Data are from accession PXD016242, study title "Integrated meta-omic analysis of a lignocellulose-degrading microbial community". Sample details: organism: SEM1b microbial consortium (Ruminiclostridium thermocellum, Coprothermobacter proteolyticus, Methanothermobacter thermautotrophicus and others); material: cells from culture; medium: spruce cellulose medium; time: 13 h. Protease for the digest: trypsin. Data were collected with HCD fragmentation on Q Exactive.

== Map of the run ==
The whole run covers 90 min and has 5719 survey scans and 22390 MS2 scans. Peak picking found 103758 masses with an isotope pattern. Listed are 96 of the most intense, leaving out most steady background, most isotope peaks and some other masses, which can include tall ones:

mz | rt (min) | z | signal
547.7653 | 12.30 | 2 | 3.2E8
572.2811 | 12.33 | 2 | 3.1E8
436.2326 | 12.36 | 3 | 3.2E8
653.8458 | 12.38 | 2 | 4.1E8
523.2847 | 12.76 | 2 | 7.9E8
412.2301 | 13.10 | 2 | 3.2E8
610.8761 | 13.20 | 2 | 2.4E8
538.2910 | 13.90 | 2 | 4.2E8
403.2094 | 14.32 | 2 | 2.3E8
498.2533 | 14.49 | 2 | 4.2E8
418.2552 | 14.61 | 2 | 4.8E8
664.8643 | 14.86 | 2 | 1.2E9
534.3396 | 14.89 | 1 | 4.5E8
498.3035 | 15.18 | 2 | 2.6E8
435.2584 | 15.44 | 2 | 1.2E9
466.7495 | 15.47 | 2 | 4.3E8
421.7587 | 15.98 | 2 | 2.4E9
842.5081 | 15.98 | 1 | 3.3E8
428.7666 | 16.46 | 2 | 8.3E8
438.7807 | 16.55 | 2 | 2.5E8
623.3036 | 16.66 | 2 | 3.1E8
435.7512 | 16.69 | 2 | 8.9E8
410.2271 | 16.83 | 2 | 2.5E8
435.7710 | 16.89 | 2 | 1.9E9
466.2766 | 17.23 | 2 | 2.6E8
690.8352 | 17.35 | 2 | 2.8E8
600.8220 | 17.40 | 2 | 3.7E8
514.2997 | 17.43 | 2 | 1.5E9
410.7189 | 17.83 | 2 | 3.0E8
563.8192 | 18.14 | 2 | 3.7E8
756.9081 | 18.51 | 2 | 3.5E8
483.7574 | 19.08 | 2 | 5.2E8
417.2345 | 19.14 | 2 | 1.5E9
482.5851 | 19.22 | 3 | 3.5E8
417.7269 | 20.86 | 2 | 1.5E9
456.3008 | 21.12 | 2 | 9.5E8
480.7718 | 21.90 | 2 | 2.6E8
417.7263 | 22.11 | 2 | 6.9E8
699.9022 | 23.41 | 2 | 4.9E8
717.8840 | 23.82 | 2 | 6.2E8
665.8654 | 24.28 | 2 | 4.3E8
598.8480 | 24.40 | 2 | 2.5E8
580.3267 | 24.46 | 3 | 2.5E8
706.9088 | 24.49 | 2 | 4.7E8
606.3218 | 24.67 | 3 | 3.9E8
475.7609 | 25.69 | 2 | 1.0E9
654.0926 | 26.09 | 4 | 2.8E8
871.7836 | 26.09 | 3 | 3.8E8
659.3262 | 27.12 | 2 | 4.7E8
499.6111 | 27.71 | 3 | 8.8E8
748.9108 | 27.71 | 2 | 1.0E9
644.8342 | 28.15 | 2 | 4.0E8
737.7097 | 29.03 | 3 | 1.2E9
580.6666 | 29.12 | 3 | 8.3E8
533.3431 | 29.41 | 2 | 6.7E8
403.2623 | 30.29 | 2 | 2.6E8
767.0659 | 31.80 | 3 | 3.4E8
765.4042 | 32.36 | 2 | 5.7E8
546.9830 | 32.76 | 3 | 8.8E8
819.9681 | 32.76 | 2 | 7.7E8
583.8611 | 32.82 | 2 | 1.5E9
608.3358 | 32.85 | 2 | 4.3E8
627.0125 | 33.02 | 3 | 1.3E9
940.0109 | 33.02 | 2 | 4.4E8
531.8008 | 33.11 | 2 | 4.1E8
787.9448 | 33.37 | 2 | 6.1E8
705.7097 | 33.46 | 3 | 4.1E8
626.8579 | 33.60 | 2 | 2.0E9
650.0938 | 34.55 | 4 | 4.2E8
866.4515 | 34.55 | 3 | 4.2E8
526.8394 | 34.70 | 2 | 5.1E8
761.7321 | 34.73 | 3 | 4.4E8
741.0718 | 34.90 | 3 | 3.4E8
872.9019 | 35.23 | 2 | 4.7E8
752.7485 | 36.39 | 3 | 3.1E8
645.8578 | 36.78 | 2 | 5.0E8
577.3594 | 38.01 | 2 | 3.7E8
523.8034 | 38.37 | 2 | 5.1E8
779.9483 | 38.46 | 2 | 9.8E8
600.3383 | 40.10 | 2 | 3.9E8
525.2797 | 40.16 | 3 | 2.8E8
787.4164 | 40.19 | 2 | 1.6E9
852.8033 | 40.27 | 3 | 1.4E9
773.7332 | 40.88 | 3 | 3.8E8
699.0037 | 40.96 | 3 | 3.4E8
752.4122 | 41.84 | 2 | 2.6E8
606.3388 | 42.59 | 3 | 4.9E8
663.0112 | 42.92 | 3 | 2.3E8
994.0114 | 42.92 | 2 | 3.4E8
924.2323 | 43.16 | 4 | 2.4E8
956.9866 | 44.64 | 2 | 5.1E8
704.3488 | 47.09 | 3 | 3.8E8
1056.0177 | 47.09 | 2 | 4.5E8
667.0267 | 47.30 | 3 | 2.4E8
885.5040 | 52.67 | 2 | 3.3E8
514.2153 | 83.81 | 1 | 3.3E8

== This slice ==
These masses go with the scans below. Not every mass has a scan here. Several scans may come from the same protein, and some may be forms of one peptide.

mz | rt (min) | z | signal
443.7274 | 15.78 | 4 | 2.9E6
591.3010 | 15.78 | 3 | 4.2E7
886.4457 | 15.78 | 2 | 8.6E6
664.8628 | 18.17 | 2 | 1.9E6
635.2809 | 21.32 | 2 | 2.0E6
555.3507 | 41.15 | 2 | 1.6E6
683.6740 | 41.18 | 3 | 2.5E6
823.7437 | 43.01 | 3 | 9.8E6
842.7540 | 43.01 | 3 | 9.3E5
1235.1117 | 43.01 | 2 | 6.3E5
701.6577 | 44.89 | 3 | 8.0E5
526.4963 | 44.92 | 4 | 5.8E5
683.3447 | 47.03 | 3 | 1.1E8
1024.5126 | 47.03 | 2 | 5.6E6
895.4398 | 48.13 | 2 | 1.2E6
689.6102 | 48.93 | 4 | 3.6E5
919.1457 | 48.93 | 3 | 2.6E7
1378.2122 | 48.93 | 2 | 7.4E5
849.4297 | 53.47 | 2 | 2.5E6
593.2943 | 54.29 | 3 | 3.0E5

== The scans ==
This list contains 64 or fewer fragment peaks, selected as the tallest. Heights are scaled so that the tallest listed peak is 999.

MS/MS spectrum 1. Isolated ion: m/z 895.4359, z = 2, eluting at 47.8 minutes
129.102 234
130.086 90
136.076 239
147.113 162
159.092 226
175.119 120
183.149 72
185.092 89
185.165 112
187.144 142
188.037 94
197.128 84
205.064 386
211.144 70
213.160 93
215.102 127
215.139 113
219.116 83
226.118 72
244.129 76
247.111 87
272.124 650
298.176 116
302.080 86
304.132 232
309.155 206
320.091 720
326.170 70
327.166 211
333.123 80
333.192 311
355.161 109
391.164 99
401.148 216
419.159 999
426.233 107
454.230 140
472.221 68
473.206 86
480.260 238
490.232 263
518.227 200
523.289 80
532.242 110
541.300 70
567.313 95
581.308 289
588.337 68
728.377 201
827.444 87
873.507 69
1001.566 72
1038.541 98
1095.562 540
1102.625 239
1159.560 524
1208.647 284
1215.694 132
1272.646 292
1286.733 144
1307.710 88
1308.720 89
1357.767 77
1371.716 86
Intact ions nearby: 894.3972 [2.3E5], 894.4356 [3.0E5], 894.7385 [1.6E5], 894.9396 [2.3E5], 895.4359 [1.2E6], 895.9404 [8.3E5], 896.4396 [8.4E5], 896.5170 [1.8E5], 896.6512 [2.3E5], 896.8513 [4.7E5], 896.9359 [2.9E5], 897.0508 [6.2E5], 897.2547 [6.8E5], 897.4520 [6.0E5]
Peaks accounted for:
* 147.11 = y1
* 333.19 = y2
* 480.26 = y3
* 581.31 = y4
* 728.38 = y5
* 827.44 = y6
* 1159.56 = y10
* 1272.65 = y11
* 1371.72 = y12
* 215.10 = b2
* 272.12 = b3
* 419.16 = b4
* 518.23 = b5
* 129.10 = y1-H2O
* 130.09 = y1-NH3
* 1038.54 = y9-CH4SO
* 1095.56 = y10-CH4SO
* 1208.65 = y11-CH4SO
* 1307.71 = y12-CH4SO
* 355.16 = b4-CH4SO
* 401.15 = b4-H2O
* 454.23 = b5-CH4SO
* 567.31 = b6-CH4SO
* 244.13 = a3
* 391.16 = a4
* 490.23 = a5
* 185.17 = internal-VI-CO
* 205.06 = internal-GM[+15.9949]
* 213.16 = internal-VI
* 219.12 = internal-M[+15.9949]V-CO
* 247.11 = internal-M[+15.9949]V
* 304.13 = internal-GM[+15.9949]V
* 320.09 = internal-DGM[+15.9949]
* 333.12 = internal-GGAM[+15.9949]
* 159.09 = immonium W
* 1308.72 = y12-CH4SO isotope
Rank 1: VDGM[+15.9949]VIGGAM[+15.9949]VFTFWK (99%)
Source protein: Phosphoglycerate kinase (pgk, B5Y8I0, Coprothermobacter proteolyticus)

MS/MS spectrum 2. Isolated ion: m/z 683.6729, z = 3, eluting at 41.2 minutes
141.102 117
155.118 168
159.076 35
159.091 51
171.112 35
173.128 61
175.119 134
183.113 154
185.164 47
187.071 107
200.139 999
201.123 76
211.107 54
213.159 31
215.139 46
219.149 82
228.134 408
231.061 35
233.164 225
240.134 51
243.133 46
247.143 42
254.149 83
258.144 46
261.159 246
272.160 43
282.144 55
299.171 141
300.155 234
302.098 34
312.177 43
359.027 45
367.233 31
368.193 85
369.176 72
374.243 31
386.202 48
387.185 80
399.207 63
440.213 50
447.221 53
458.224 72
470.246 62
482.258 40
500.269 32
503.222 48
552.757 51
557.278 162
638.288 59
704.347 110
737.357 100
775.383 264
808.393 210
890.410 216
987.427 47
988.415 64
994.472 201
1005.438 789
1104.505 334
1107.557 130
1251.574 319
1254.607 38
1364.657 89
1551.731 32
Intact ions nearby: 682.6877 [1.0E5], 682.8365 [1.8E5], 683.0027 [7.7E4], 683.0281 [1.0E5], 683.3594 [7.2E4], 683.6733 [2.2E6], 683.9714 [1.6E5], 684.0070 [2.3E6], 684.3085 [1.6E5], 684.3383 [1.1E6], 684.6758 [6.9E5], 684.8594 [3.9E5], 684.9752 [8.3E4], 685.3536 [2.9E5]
Peaks accounted for:
* 175.12 = y1
* 312.18 = y2
* 399.21 = y3
* 470.25 = y4
* 557.28 = y5
* 704.35 = y6
* 775.38 = y7
* 890.41 = y8
* 1005.44 = y9
* 503.22 = y9^2
* 1104.51 = y10
* 552.76 = y10^2
* 1251.57 = y11
* 1364.66 = y12
* 228.13 = b2
* 299.17 = b3
* 386.20 = b4
* 987.43 = y9-H2O
* 988.42 = y9-NH3
* 211.11 = b2-NH3
* 282.14 = b3-NH3
* 368.19 = b4-H2O
* 369.18 = b4-NH3
* 482.26 = b5-NH3
* 200.14 = a2
* 159.08 = internal-AS
* 171.11 = internal-LG
* 173.13 = internal-SL-CO
* 183.11 = internal-SL-H2O
* 187.07 = internal-GE
* 201.12 = internal-SL
* 215.14 = internal-EI-CO
* 219.15 = internal-FV-CO
* 231.06 = internal-N[+0.9840]D
* 233.16 = internal-IF-CO
* 240.13 = internal-SLG-H2O
* 243.13 = internal-EI
* 247.14 = internal-FV
* 254.15 = internal-IAS-H2O
* 258.14 = internal-SLG
* 261.16 = internal-IF
* 272.16 = internal-IAS
* 300.16 = internal-LGE
* 302.10 = internal-N[+0.9840]DA
* 387.19 = internal-SLGE
* 447.22 = internal-GEIF
Rank 1: NIASLGEIFVN[+0.9840]DAFSASHR (99%)
Source protein: Phosphoglycerate kinase (pgk, B5Y8I0, Coprothermobacter proteolyticus)

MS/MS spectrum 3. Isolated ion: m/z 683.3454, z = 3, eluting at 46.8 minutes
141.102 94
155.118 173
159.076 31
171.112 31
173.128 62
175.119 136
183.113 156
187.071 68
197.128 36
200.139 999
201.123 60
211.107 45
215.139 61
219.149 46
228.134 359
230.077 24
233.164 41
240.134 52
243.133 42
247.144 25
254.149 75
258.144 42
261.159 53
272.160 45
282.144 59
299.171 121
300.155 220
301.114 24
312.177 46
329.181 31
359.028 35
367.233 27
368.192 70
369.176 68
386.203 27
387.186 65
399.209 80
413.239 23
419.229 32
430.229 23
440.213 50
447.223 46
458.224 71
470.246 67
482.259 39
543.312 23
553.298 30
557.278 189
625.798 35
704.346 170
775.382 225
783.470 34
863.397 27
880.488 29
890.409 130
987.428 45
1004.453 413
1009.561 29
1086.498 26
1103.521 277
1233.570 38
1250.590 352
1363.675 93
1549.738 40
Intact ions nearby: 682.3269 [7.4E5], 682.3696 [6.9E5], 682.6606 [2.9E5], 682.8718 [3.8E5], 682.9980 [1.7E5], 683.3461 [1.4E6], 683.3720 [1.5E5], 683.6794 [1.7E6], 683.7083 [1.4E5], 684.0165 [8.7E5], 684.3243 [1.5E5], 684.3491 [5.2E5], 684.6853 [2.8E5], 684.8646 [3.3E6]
Against scan 2, the neutral mass is about 0.98 Da lighter. Shared peaks include that scan's y1, y2, y3, y4, y5, y6, y7 and y8. Shifted by that mass: scan 2's y9 to 1004.45, y10 to 1103.52, y11 to 1250.59, y12 to 1363.68.
Peaks accounted for:
* 175.12 = y1
* 312.18 = y2
* 399.21 = y3
* 470.25 = y4
* 557.28 = y5
* 704.35 = y6
* 775.38 = y7
* 890.41 = y8
* 1004.45 = y9
* 1103.52 = y10
* 1250.59 = y11
* 625.80 = y11^2
* 1363.68 = y12
* 1549.74 = y14
* 228.13 = b2
* 299.17 = b3
* 386.20 = b4
* 987.43 = y9-NH3
* 1086.50 = y10-NH3
* 1233.57 = y11-NH3
* 211.11 = b2-NH3
* 282.14 = b3-NH3
* 368.19 = b4-H2O
* 369.18 = b4-NH3
* 482.26 = b5-NH3
* 200.14 = a2
* 159.08 = internal-AS
* 171.11 = internal-LG
* 173.13 = internal-SL-CO
* 183.11 = internal-SL-H2O
* 187.07 = internal-GE
* 201.12 = internal-SL
* 215.14 = internal-EI-CO
* 219.15 = internal-FV-CO
* 230.08 = internal-ND
* 233.16 = internal-IF-CO
* 240.13 = internal-SLG-H2O
* 243.13 = internal-EI
* 247.14 = internal-FV
* 254.15 = internal-IAS-H2O
* 258.14 = internal-SLG
* 261.16 = internal-IF
* 272.16 = internal-IAS
* 300.16 = internal-LGE
* 301.11 = internal-NDA
* 329.18 = internal-ASLG
* 387.19 = internal-SLGE
* 413.24 = internal-LGEI
* 447.22 = internal-GEIF
Rank 1: NIASLGEIFVNDAFSASHR (99%)
Source protein: Phosphoglycerate kinase (pgk, B5Y8I0, Coprothermobacter proteolyticus)

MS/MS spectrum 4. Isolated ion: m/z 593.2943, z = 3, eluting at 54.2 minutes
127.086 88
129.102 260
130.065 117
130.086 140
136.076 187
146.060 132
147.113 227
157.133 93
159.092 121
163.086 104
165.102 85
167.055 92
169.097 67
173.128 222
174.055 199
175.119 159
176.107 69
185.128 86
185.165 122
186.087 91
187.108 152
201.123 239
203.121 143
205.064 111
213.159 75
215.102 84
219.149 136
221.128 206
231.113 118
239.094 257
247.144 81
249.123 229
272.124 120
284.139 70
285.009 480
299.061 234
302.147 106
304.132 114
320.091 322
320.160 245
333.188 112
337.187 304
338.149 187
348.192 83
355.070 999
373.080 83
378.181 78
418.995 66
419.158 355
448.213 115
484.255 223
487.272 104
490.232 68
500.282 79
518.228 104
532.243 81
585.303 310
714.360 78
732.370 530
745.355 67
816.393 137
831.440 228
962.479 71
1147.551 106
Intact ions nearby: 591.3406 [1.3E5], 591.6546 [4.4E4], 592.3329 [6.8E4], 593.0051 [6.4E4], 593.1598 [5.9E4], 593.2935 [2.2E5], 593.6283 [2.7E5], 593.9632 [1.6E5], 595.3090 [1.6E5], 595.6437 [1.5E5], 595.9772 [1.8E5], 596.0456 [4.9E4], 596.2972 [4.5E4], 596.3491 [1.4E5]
Compared with scan 1, this peptide measures about 12.00 Da lighter. Shared peaks include scan 1's b2, b3, b4, b5 and y1. Moved by the same mass: that scan's y10 to 1147.55.
Peaks accounted for:
* 147.11 = y1
* 337.19 = y2
* 169.10 = y2^2
* 484.26 = y3
* 585.30 = y4
* 732.37 = y5
* 831.44 = y6
* 962.48 = y7
* 1147.55 = y10
* 215.10 = b2
* 272.12 = b3
* 419.16 = b4
* 518.23 = b5
* 745.36 = b8
* 816.39 = b9
* 129.10 = y1-H2O
* 130.09 = y1-NH3
* 320.16 = y2-NH3
* 714.36 = y5-H2O
* 187.11 = a2
* 490.23 = a5
* 186.09 = internal-GGA
* 304.13 = internal-GM[+15.9949]V
* 320.09 = internal-DGM[+15.9949]
* 348.19 = internal-VFT
* 159.09 = immonium W
Rank 1: VDGM[+15.9949]VIGGAMVFTFW[+3.9949]K (90%)
Source protein: Phosphoglycerate kinase (pgk, B5Y8I0, Coprothermobacter proteolyticus)

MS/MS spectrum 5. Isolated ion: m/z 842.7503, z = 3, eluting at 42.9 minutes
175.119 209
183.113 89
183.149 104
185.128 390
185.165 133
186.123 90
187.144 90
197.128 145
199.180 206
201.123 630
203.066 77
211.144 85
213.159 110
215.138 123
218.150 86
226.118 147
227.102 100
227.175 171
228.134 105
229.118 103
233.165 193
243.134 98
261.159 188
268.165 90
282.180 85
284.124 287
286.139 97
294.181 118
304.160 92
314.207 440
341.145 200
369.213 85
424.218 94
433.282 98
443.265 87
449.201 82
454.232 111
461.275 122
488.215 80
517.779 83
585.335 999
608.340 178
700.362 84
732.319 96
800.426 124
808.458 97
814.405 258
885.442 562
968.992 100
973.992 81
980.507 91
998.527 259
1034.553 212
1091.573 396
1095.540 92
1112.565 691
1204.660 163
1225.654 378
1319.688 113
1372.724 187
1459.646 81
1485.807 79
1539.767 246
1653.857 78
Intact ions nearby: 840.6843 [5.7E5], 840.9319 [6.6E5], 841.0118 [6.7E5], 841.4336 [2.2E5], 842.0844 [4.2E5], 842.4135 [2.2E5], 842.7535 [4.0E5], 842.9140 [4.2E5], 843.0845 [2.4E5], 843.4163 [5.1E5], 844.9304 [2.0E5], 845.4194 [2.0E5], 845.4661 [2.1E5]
Peaks accounted for:
* 294.18 = y2
* 608.34 = y4
* 808.46 = y6
* 1034.55 = y8
* 517.78 = y8^2
* 1091.57 = y9
* 1204.66 = y10
* 1319.69 = y11
* 1539.77 = y13
* 185.13 = b2
Rank 1: AISDFGPADIGYDIGPESIK[+57.0215]EFK (35%)
Source protein: Phosphoglycerate kinase (pgk, B5Y8I0, Coprothermobacter proteolyticus), if the peptide is right

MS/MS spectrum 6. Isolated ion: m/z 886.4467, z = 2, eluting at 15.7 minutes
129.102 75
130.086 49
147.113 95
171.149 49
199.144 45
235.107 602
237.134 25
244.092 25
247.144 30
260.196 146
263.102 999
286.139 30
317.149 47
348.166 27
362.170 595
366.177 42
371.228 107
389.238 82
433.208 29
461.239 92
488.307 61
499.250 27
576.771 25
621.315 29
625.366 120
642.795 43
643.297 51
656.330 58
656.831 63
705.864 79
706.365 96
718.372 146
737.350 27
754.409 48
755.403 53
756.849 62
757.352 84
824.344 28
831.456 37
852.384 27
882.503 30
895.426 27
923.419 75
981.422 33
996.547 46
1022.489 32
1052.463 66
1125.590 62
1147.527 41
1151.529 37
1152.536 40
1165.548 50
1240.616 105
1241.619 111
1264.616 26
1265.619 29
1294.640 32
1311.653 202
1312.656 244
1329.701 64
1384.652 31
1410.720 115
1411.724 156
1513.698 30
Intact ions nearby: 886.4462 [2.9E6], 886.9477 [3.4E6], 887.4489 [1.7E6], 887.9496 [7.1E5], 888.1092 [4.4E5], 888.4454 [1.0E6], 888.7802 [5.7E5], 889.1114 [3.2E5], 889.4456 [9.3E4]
Peaks accounted for:
* 147.11 = y1
* 260.20 = y2
* 389.24 = y3
* 488.31 = y4
* 625.37 = y5
* 754.41 = y6
* 882.50 = y7
* 996.55 = y8
* 1125.59 = y9
* 1240.62 = y10
* 1311.65 = y11
* 656.33 = y11^2
* 1410.72 = y12
* 705.86 = y12^2
* 755.40 = y13^2
* 263.10 = b2
* 362.17 = b3
* 461.24 = b4
* 1147.53 = b10
* 642.80 = b11^2
* 756.85 = b13^2
* 129.10 = y1-H2O
* 130.09 = y1-NH3
* 371.23 = y3-H2O
* 235.11 = a2
* 171.15 = internal-VV-CO
* 199.14 = internal-VV
* 237.13 = internal-HV
* 244.09 = internal-EN
* 247.14 = internal-FV
* 286.14 = internal-VAD
* 348.17 = internal-EHV-H2O
* 366.18 = internal-EHV
* 643.30 = b11^2 isotope
* 656.83 = y11^2 isotope
* 706.37 = y12^2 isotope
* 757.35 = b13^2 isotope
* 1241.62 = y10 isotope
* 1312.66 = y11 isotope
* 1411.72 = y12 isotope
Rank 1: DFVVADENKEHVEIK (99%)
Source protein: Phosphoglycerate kinase (pgk, B5Y8I0, Coprothermobacter proteolyticus)

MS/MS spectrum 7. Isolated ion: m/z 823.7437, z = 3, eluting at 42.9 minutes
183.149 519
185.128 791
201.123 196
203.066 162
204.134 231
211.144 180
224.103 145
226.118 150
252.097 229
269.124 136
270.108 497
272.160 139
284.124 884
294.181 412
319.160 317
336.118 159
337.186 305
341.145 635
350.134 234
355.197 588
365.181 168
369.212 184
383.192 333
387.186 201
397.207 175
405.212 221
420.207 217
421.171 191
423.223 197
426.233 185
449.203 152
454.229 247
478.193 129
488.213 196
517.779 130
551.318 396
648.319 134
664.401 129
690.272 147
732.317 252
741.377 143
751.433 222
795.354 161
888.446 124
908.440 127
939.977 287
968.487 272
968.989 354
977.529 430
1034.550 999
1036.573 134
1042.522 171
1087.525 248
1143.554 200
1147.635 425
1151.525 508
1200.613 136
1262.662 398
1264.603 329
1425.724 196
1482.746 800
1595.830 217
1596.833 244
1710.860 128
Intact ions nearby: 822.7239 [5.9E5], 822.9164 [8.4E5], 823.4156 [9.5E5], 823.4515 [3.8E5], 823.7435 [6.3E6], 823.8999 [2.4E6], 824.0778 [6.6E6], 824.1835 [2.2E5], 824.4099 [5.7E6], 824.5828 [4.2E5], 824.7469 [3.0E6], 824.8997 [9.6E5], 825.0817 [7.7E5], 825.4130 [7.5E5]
Peaks accounted for:
* 294.18 = y2
* 423.22 = y3
* 551.32 = y4
* 664.40 = y5
* 751.43 = y6
* 977.53 = y8
* 1034.55 = y9
* 517.78 = y9^2
* 1147.64 = y10
* 1262.66 = y11
* 1425.72 = y12
* 1482.75 = y13
* 1595.83 = y14
* 1710.86 = y15
* 939.98 = y17^2
* 968.49 = y18^2
* 185.13 = b2
* 272.16 = b3
* 387.19 = b4
* 405.21 = y3-H2O
* 226.12 = internal-GPA
* 284.12 = internal-PAD
* 336.12 = internal-GYD
* 341.15 = internal-GPAD
* 350.13 = internal-SDF
* 383.19 = internal-DIGP
* 397.21 = internal-PADI
* 449.20 = internal-DIGY
* 454.23 = internal-PADIG
* 968.99 = y18^2 isotope
* 1596.83 = y14 isotope
Rank 1: AISDFGPADIGYDIGPESIKEFK (99%)
Source protein: Phosphoglycerate kinase (pgk, B5Y8I0, Coprothermobacter proteolyticus)

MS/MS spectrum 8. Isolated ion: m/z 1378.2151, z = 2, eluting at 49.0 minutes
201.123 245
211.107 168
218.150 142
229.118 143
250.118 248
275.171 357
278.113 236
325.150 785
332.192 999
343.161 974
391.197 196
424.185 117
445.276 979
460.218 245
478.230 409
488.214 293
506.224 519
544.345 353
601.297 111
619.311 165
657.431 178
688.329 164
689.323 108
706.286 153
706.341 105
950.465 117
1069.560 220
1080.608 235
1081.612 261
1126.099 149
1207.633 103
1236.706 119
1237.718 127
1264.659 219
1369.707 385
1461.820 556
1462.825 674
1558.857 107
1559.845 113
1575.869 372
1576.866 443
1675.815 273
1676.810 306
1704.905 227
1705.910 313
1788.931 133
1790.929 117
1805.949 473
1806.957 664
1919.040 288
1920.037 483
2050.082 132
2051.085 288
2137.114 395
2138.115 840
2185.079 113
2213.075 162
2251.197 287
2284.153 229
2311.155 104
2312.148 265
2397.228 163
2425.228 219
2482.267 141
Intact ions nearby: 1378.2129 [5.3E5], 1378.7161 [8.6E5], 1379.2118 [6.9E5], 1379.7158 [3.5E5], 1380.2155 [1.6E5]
Peaks accounted for:
* 218.15 = y2
* 275.17 = y3
* 332.19 = y4
* 445.28 = y5
* 544.35 = y6
* 657.43 = y7
* 1080.61 = y10
* 1236.71 = y11
* 1461.82 = y13
* 1575.87 = y14
* 1704.91 = y15
* 1805.95 = y16
* 1919.04 = y17
* 2050.08 = y18
* 2137.11 = y19
* 229.12 = b2
* 343.16 = b3
* 506.22 = b4
* 619.31 = b5
* 706.34 = b6
* 950.47 = b8
* 1675.82 = b14
* 2311.16 = b19
* 1788.93 = y16-NH3
* 211.11 = b2-H2O
* 325.15 = b3-H2O
* 488.21 = b4-H2O
* 601.30 = b5-H2O
* 688.33 = b6-H2O
* 201.12 = a2
* 478.23 = a4
* 1369.71 = prec-NH3^2
* 250.12 = internal-NY-CO
* 278.11 = internal-NY
* 391.20 = internal-NYL
* 424.19 = internal-PYY
* 1081.61 = y10 isotope
* 1237.72 = y11 isotope
* 1462.83 = y13 isotope
* 1576.87 = y14 isotope
* 1676.81 = b14 isotope
* 1705.91 = y15 isotope
* 1806.96 = y16 isotope
* 1920.04 = y17 isotope
* 2051.09 = y18 isotope
* 2138.12 = y19 isotope
* 2312.15 = b19 isotope
Rank 1: EVNYLSMLTENPQRPYYLVLGGAK (99%)
Source protein: Phosphoglycerate kinase (pgk, B5Y8I0, Coprothermobacter proteolyticus)

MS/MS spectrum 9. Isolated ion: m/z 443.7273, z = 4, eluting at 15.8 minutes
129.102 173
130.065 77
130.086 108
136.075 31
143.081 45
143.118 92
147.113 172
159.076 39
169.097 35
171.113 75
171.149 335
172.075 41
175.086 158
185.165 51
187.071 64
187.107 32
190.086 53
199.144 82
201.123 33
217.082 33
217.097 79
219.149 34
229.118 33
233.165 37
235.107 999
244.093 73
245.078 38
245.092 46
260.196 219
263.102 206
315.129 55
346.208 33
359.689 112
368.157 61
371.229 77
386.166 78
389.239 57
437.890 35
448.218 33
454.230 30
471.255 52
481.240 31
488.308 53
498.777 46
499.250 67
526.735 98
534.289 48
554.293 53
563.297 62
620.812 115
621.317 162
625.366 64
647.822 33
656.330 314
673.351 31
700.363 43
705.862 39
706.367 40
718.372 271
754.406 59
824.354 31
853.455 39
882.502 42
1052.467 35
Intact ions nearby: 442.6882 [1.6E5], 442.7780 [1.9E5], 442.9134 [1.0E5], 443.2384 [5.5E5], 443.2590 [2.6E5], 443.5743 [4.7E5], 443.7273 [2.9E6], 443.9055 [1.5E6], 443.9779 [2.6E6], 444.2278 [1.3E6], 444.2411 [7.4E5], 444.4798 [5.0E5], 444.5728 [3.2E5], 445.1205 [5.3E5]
The same neutral mass as scan 6, in a different charge state and at about the same time. Recurring here: that scan's y2, y3, y4, y5, y6, y7, y11^2 and y12^2.
Peaks accounted for:
* 147.11 = y1
* 260.20 = y2
* 389.24 = y3
* 488.31 = y4
* 625.37 = y5
* 754.41 = y6
* 882.50 = y7
* 498.78 = y8^2
* 563.30 = y9^2
* 620.81 = y10^2
* 656.33 = y11^2
* 437.89 = y11^3
* 705.86 = y12^2
* 263.10 = b2
* 129.10 = y1-H2O
* 130.09 = y1-NH3
* 371.23 = y3-H2O
* 554.29 = y9-H2O^2
* 647.82 = y11-NH3^2
* 245.09 = b2-H2O
* 235.11 = a2
* 143.12 = internal-VA-CO
* 159.08 = internal-AD-CO
* 171.11 = internal-VA
* 171.15 = internal-VV-CO
* 187.07 = internal-AD
* 199.14 = internal-VV
* 201.12 = internal-VE-CO
* 217.08 = internal-DE-CO
* 229.12 = internal-VE
* 244.09 = internal-EN
* 245.08 = internal-DE
* 621.32 = y10^2 isotope
* 706.37 = y12^2 isotope
Rank 1: DFVVADENKEHVEIK (99%)
Source protein: Phosphoglycerate kinase (pgk, B5Y8I0, Coprothermobacter proteolyticus)

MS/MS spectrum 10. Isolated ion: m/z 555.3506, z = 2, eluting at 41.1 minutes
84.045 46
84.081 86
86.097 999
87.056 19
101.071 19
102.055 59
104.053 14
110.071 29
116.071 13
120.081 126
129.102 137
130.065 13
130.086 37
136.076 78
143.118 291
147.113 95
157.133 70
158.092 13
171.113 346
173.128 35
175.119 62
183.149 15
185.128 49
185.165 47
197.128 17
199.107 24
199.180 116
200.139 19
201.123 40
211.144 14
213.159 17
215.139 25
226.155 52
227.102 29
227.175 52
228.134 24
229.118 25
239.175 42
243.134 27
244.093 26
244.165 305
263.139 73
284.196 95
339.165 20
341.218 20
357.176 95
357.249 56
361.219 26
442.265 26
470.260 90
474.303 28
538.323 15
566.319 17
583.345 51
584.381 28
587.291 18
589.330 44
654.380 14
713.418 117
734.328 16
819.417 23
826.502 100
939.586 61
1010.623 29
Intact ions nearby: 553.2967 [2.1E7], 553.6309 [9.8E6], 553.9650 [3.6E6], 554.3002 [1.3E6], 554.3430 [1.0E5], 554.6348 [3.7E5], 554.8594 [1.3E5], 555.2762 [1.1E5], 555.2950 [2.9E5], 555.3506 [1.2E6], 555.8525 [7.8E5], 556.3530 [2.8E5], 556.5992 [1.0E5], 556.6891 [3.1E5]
Peaks accounted for:
* 147.11 = y1
* 244.17 = y2
* 357.25 = y3
* 584.38 = y5
* 713.42 = y6
* 826.50 = y7
* 939.59 = y8
* 1010.62 = y9
* 171.11 = b2
* 284.20 = b3
* 129.10 = y1-H2O
* 130.09 = y1-NH3
* 226.16 = y2-H2O
* 143.12 = a2
* 157.13 = internal-AL-CO
* 183.15 = internal-LP-CO
* 185.13 = internal-AL
* 199.18 = internal-LL-CO
* 200.14 = internal-NL-CO
* 211.14 = internal-LP
* 215.14 = internal-LQ[+0.9840]-CO
* 227.18 = internal-LL
* 228.13 = internal-NL
* 243.13 = internal-LQ[+0.9840]
* 244.09 = internal-Q[+0.9840]N
* 341.22 = internal-NLL
* 357.18 = internal-LQ[+0.9840]N
* 470.26 = internal-LLQ[+0.9840]N
* 84.08 = immonium K-NH3
* 86.10 = immonium L/I
* 87.06 = immonium N
Rank 1: VALLQ[+0.9840]NLLPK (95%) / VALLQN[+0.9840]LLPK (5%)
Source protein: Phosphoglycerate kinase (pgk, B5Y8I0, Coprothermobacter proteolyticus)

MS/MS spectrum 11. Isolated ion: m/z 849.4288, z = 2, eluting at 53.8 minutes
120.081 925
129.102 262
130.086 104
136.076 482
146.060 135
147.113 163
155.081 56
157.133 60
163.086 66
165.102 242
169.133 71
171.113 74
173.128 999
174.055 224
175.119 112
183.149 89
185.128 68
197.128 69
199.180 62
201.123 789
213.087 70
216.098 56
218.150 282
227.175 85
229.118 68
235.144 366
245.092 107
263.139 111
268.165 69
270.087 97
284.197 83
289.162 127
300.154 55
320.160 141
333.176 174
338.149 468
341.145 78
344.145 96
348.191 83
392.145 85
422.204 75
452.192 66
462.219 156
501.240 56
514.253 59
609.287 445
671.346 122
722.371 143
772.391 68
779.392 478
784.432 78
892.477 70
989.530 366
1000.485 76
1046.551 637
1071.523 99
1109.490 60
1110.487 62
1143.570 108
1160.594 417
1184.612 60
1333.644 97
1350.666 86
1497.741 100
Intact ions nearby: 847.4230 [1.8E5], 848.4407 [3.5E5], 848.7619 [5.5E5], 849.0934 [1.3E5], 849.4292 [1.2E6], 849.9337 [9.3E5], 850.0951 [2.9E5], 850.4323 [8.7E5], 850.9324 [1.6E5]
Peaks accounted for:
* 147.11 = y1
* 218.15 = y2
* 333.18 = y3
* 462.22 = y4
* 609.29 = y5
* 722.37 = y6
* 779.39 = y7
* 892.48 = y8
* 989.53 = y9
* 1046.55 = y10
* 1160.59 = y11
* 1350.67 = y12
* 1497.74 = y13
* 201.12 = b2
* 348.19 = b3
* 129.10 = y1-H2O
* 130.09 = y1-NH3
* 1143.57 = y11-NH3
* 1333.64 = y12-NH3
* 173.13 = a2
* 155.08 = internal-GP
* 171.11 = internal-LG
* 268.17 = internal-GPL
* 284.20 = internal-LGL
* 338.15 = internal-FW[+3.9949]
* 392.15 = internal-FED
* 452.19 = internal-FW[+3.9949]N
* 120.08 = immonium F
Rank 1: TVFW[+3.9949]NGPLGLFEDAK (90%)
Source protein: Phosphoglycerate kinase (pgk, B5Y8I0, Coprothermobacter proteolyticus)

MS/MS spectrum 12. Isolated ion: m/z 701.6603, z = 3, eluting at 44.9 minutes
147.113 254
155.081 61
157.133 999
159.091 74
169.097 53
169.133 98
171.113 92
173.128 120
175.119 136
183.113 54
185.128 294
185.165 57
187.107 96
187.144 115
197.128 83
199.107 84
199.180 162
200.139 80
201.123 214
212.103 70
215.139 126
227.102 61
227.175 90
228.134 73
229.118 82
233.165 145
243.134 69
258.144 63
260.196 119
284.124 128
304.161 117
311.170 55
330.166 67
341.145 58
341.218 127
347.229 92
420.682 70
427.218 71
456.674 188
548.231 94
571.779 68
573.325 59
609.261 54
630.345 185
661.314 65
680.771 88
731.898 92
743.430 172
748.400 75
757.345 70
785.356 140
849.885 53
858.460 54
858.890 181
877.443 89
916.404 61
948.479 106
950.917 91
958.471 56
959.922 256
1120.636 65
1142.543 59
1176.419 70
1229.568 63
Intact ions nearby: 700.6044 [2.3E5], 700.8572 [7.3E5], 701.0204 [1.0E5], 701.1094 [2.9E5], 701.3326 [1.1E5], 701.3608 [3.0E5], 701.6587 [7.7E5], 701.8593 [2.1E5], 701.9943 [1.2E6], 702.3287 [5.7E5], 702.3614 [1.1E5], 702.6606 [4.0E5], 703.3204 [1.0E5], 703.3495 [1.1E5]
Peaks accounted for:
* 147.11 = y1
* 260.20 = y2
* 347.23 = y3
* 573.33 = y5
* 630.35 = y6
* 743.43 = y7
* 858.46 = y8
* 785.36 = y15^2
* 858.89 = y16^2
* 916.40 = y17^2
* 959.92 = y18^2
* 185.13 = b2
* 849.89 = y16-H2O^2
* 950.92 = y18-H2O^2
* 157.13 = a2
* 155.08 = internal-GP
* 169.10 = internal-PA
* 171.11 = internal-IG
* 173.13 = internal-IS-CO
* 183.11 = internal-IS-H2O
* 199.11 = internal-PE-CO
* 201.12 = internal-IS
* 227.10 = internal-PE
* 229.12 = internal-DI
* 284.12 = internal-GPE
* 330.17 = internal-ESI
* 427.22 = internal-PESI
Rank 1: AISDFGPADIGYDIGPESIK with a calcium ion in place of two protons (+37.947 Da); the site is not settled (90%)
Source protein: Phosphoglycerate kinase (pgk, B5Y8I0, Coprothermobacter proteolyticus)

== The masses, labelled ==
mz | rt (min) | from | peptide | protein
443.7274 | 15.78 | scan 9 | DFVVADENKEHVEIK | pgk
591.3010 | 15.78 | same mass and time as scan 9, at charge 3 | DFVVADENKEHVEIK | pgk
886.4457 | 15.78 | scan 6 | DFVVADENKEHVEIK | pgk
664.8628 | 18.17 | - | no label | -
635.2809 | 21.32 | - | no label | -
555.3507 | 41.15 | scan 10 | VALLQ[+0.9840]NLLPK (site uncertain) | pgk
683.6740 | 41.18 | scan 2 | NIASLGEIFVN[+0.9840]DAFSASHR | pgk
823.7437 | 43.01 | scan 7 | AISDFGPADIGYDIGPESIKEFK | pgk
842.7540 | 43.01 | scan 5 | AISDFGPADIGYDIGPESIK[+57.0215]EFK (only a guess) | pgk, if the peptide is right
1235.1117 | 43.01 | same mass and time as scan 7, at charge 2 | AISDFGPADIGYDIGPESIKEFK | pgk
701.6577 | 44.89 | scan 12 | AISDFGPADIGYDIGPESIK and a calcium ion in place of two protons (+37.947 Da), position not fixed by the fragments | pgk
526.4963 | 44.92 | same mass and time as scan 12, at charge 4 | AISDFGPADIGYDIGPESIK and a calcium ion in place of two protons (+37.947 Da), position not fixed by the fragments | pgk
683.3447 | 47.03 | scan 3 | NIASLGEIFVNDAFSASHR | pgk
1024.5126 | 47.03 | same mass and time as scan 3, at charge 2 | NIASLGEIFVNDAFSASHR | pgk
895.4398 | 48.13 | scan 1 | VDGM[+15.9949]VIGGAM[+15.9949]VFTFWK | pgk
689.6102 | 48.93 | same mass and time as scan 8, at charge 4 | EVNYLSMLTENPQRPYYLVLGGAK | pgk
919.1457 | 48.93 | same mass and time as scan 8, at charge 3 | EVNYLSMLTENPQRPYYLVLGGAK | pgk
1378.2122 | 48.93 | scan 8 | EVNYLSMLTENPQRPYYLVLGGAK | pgk
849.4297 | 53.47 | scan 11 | TVFW[+3.9949]NGPLGLFEDAK | pgk
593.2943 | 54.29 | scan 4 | VDGM[+15.9949]VIGGAMVFTFW[+3.9949]K | pgk

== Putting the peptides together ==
- Scans 1, 2, 3, 4, 6, 7, 8, 9, 10, 11 and 12: 8 peptides of Phosphoglycerate kinase (pgk, B5Y8I0, Coprothermobacter proteolyticus). These scans cover residues 134-152, 175-198, 203-228, 266-303 and 311-325 of its 393 residues. Scan 5 may belong here too.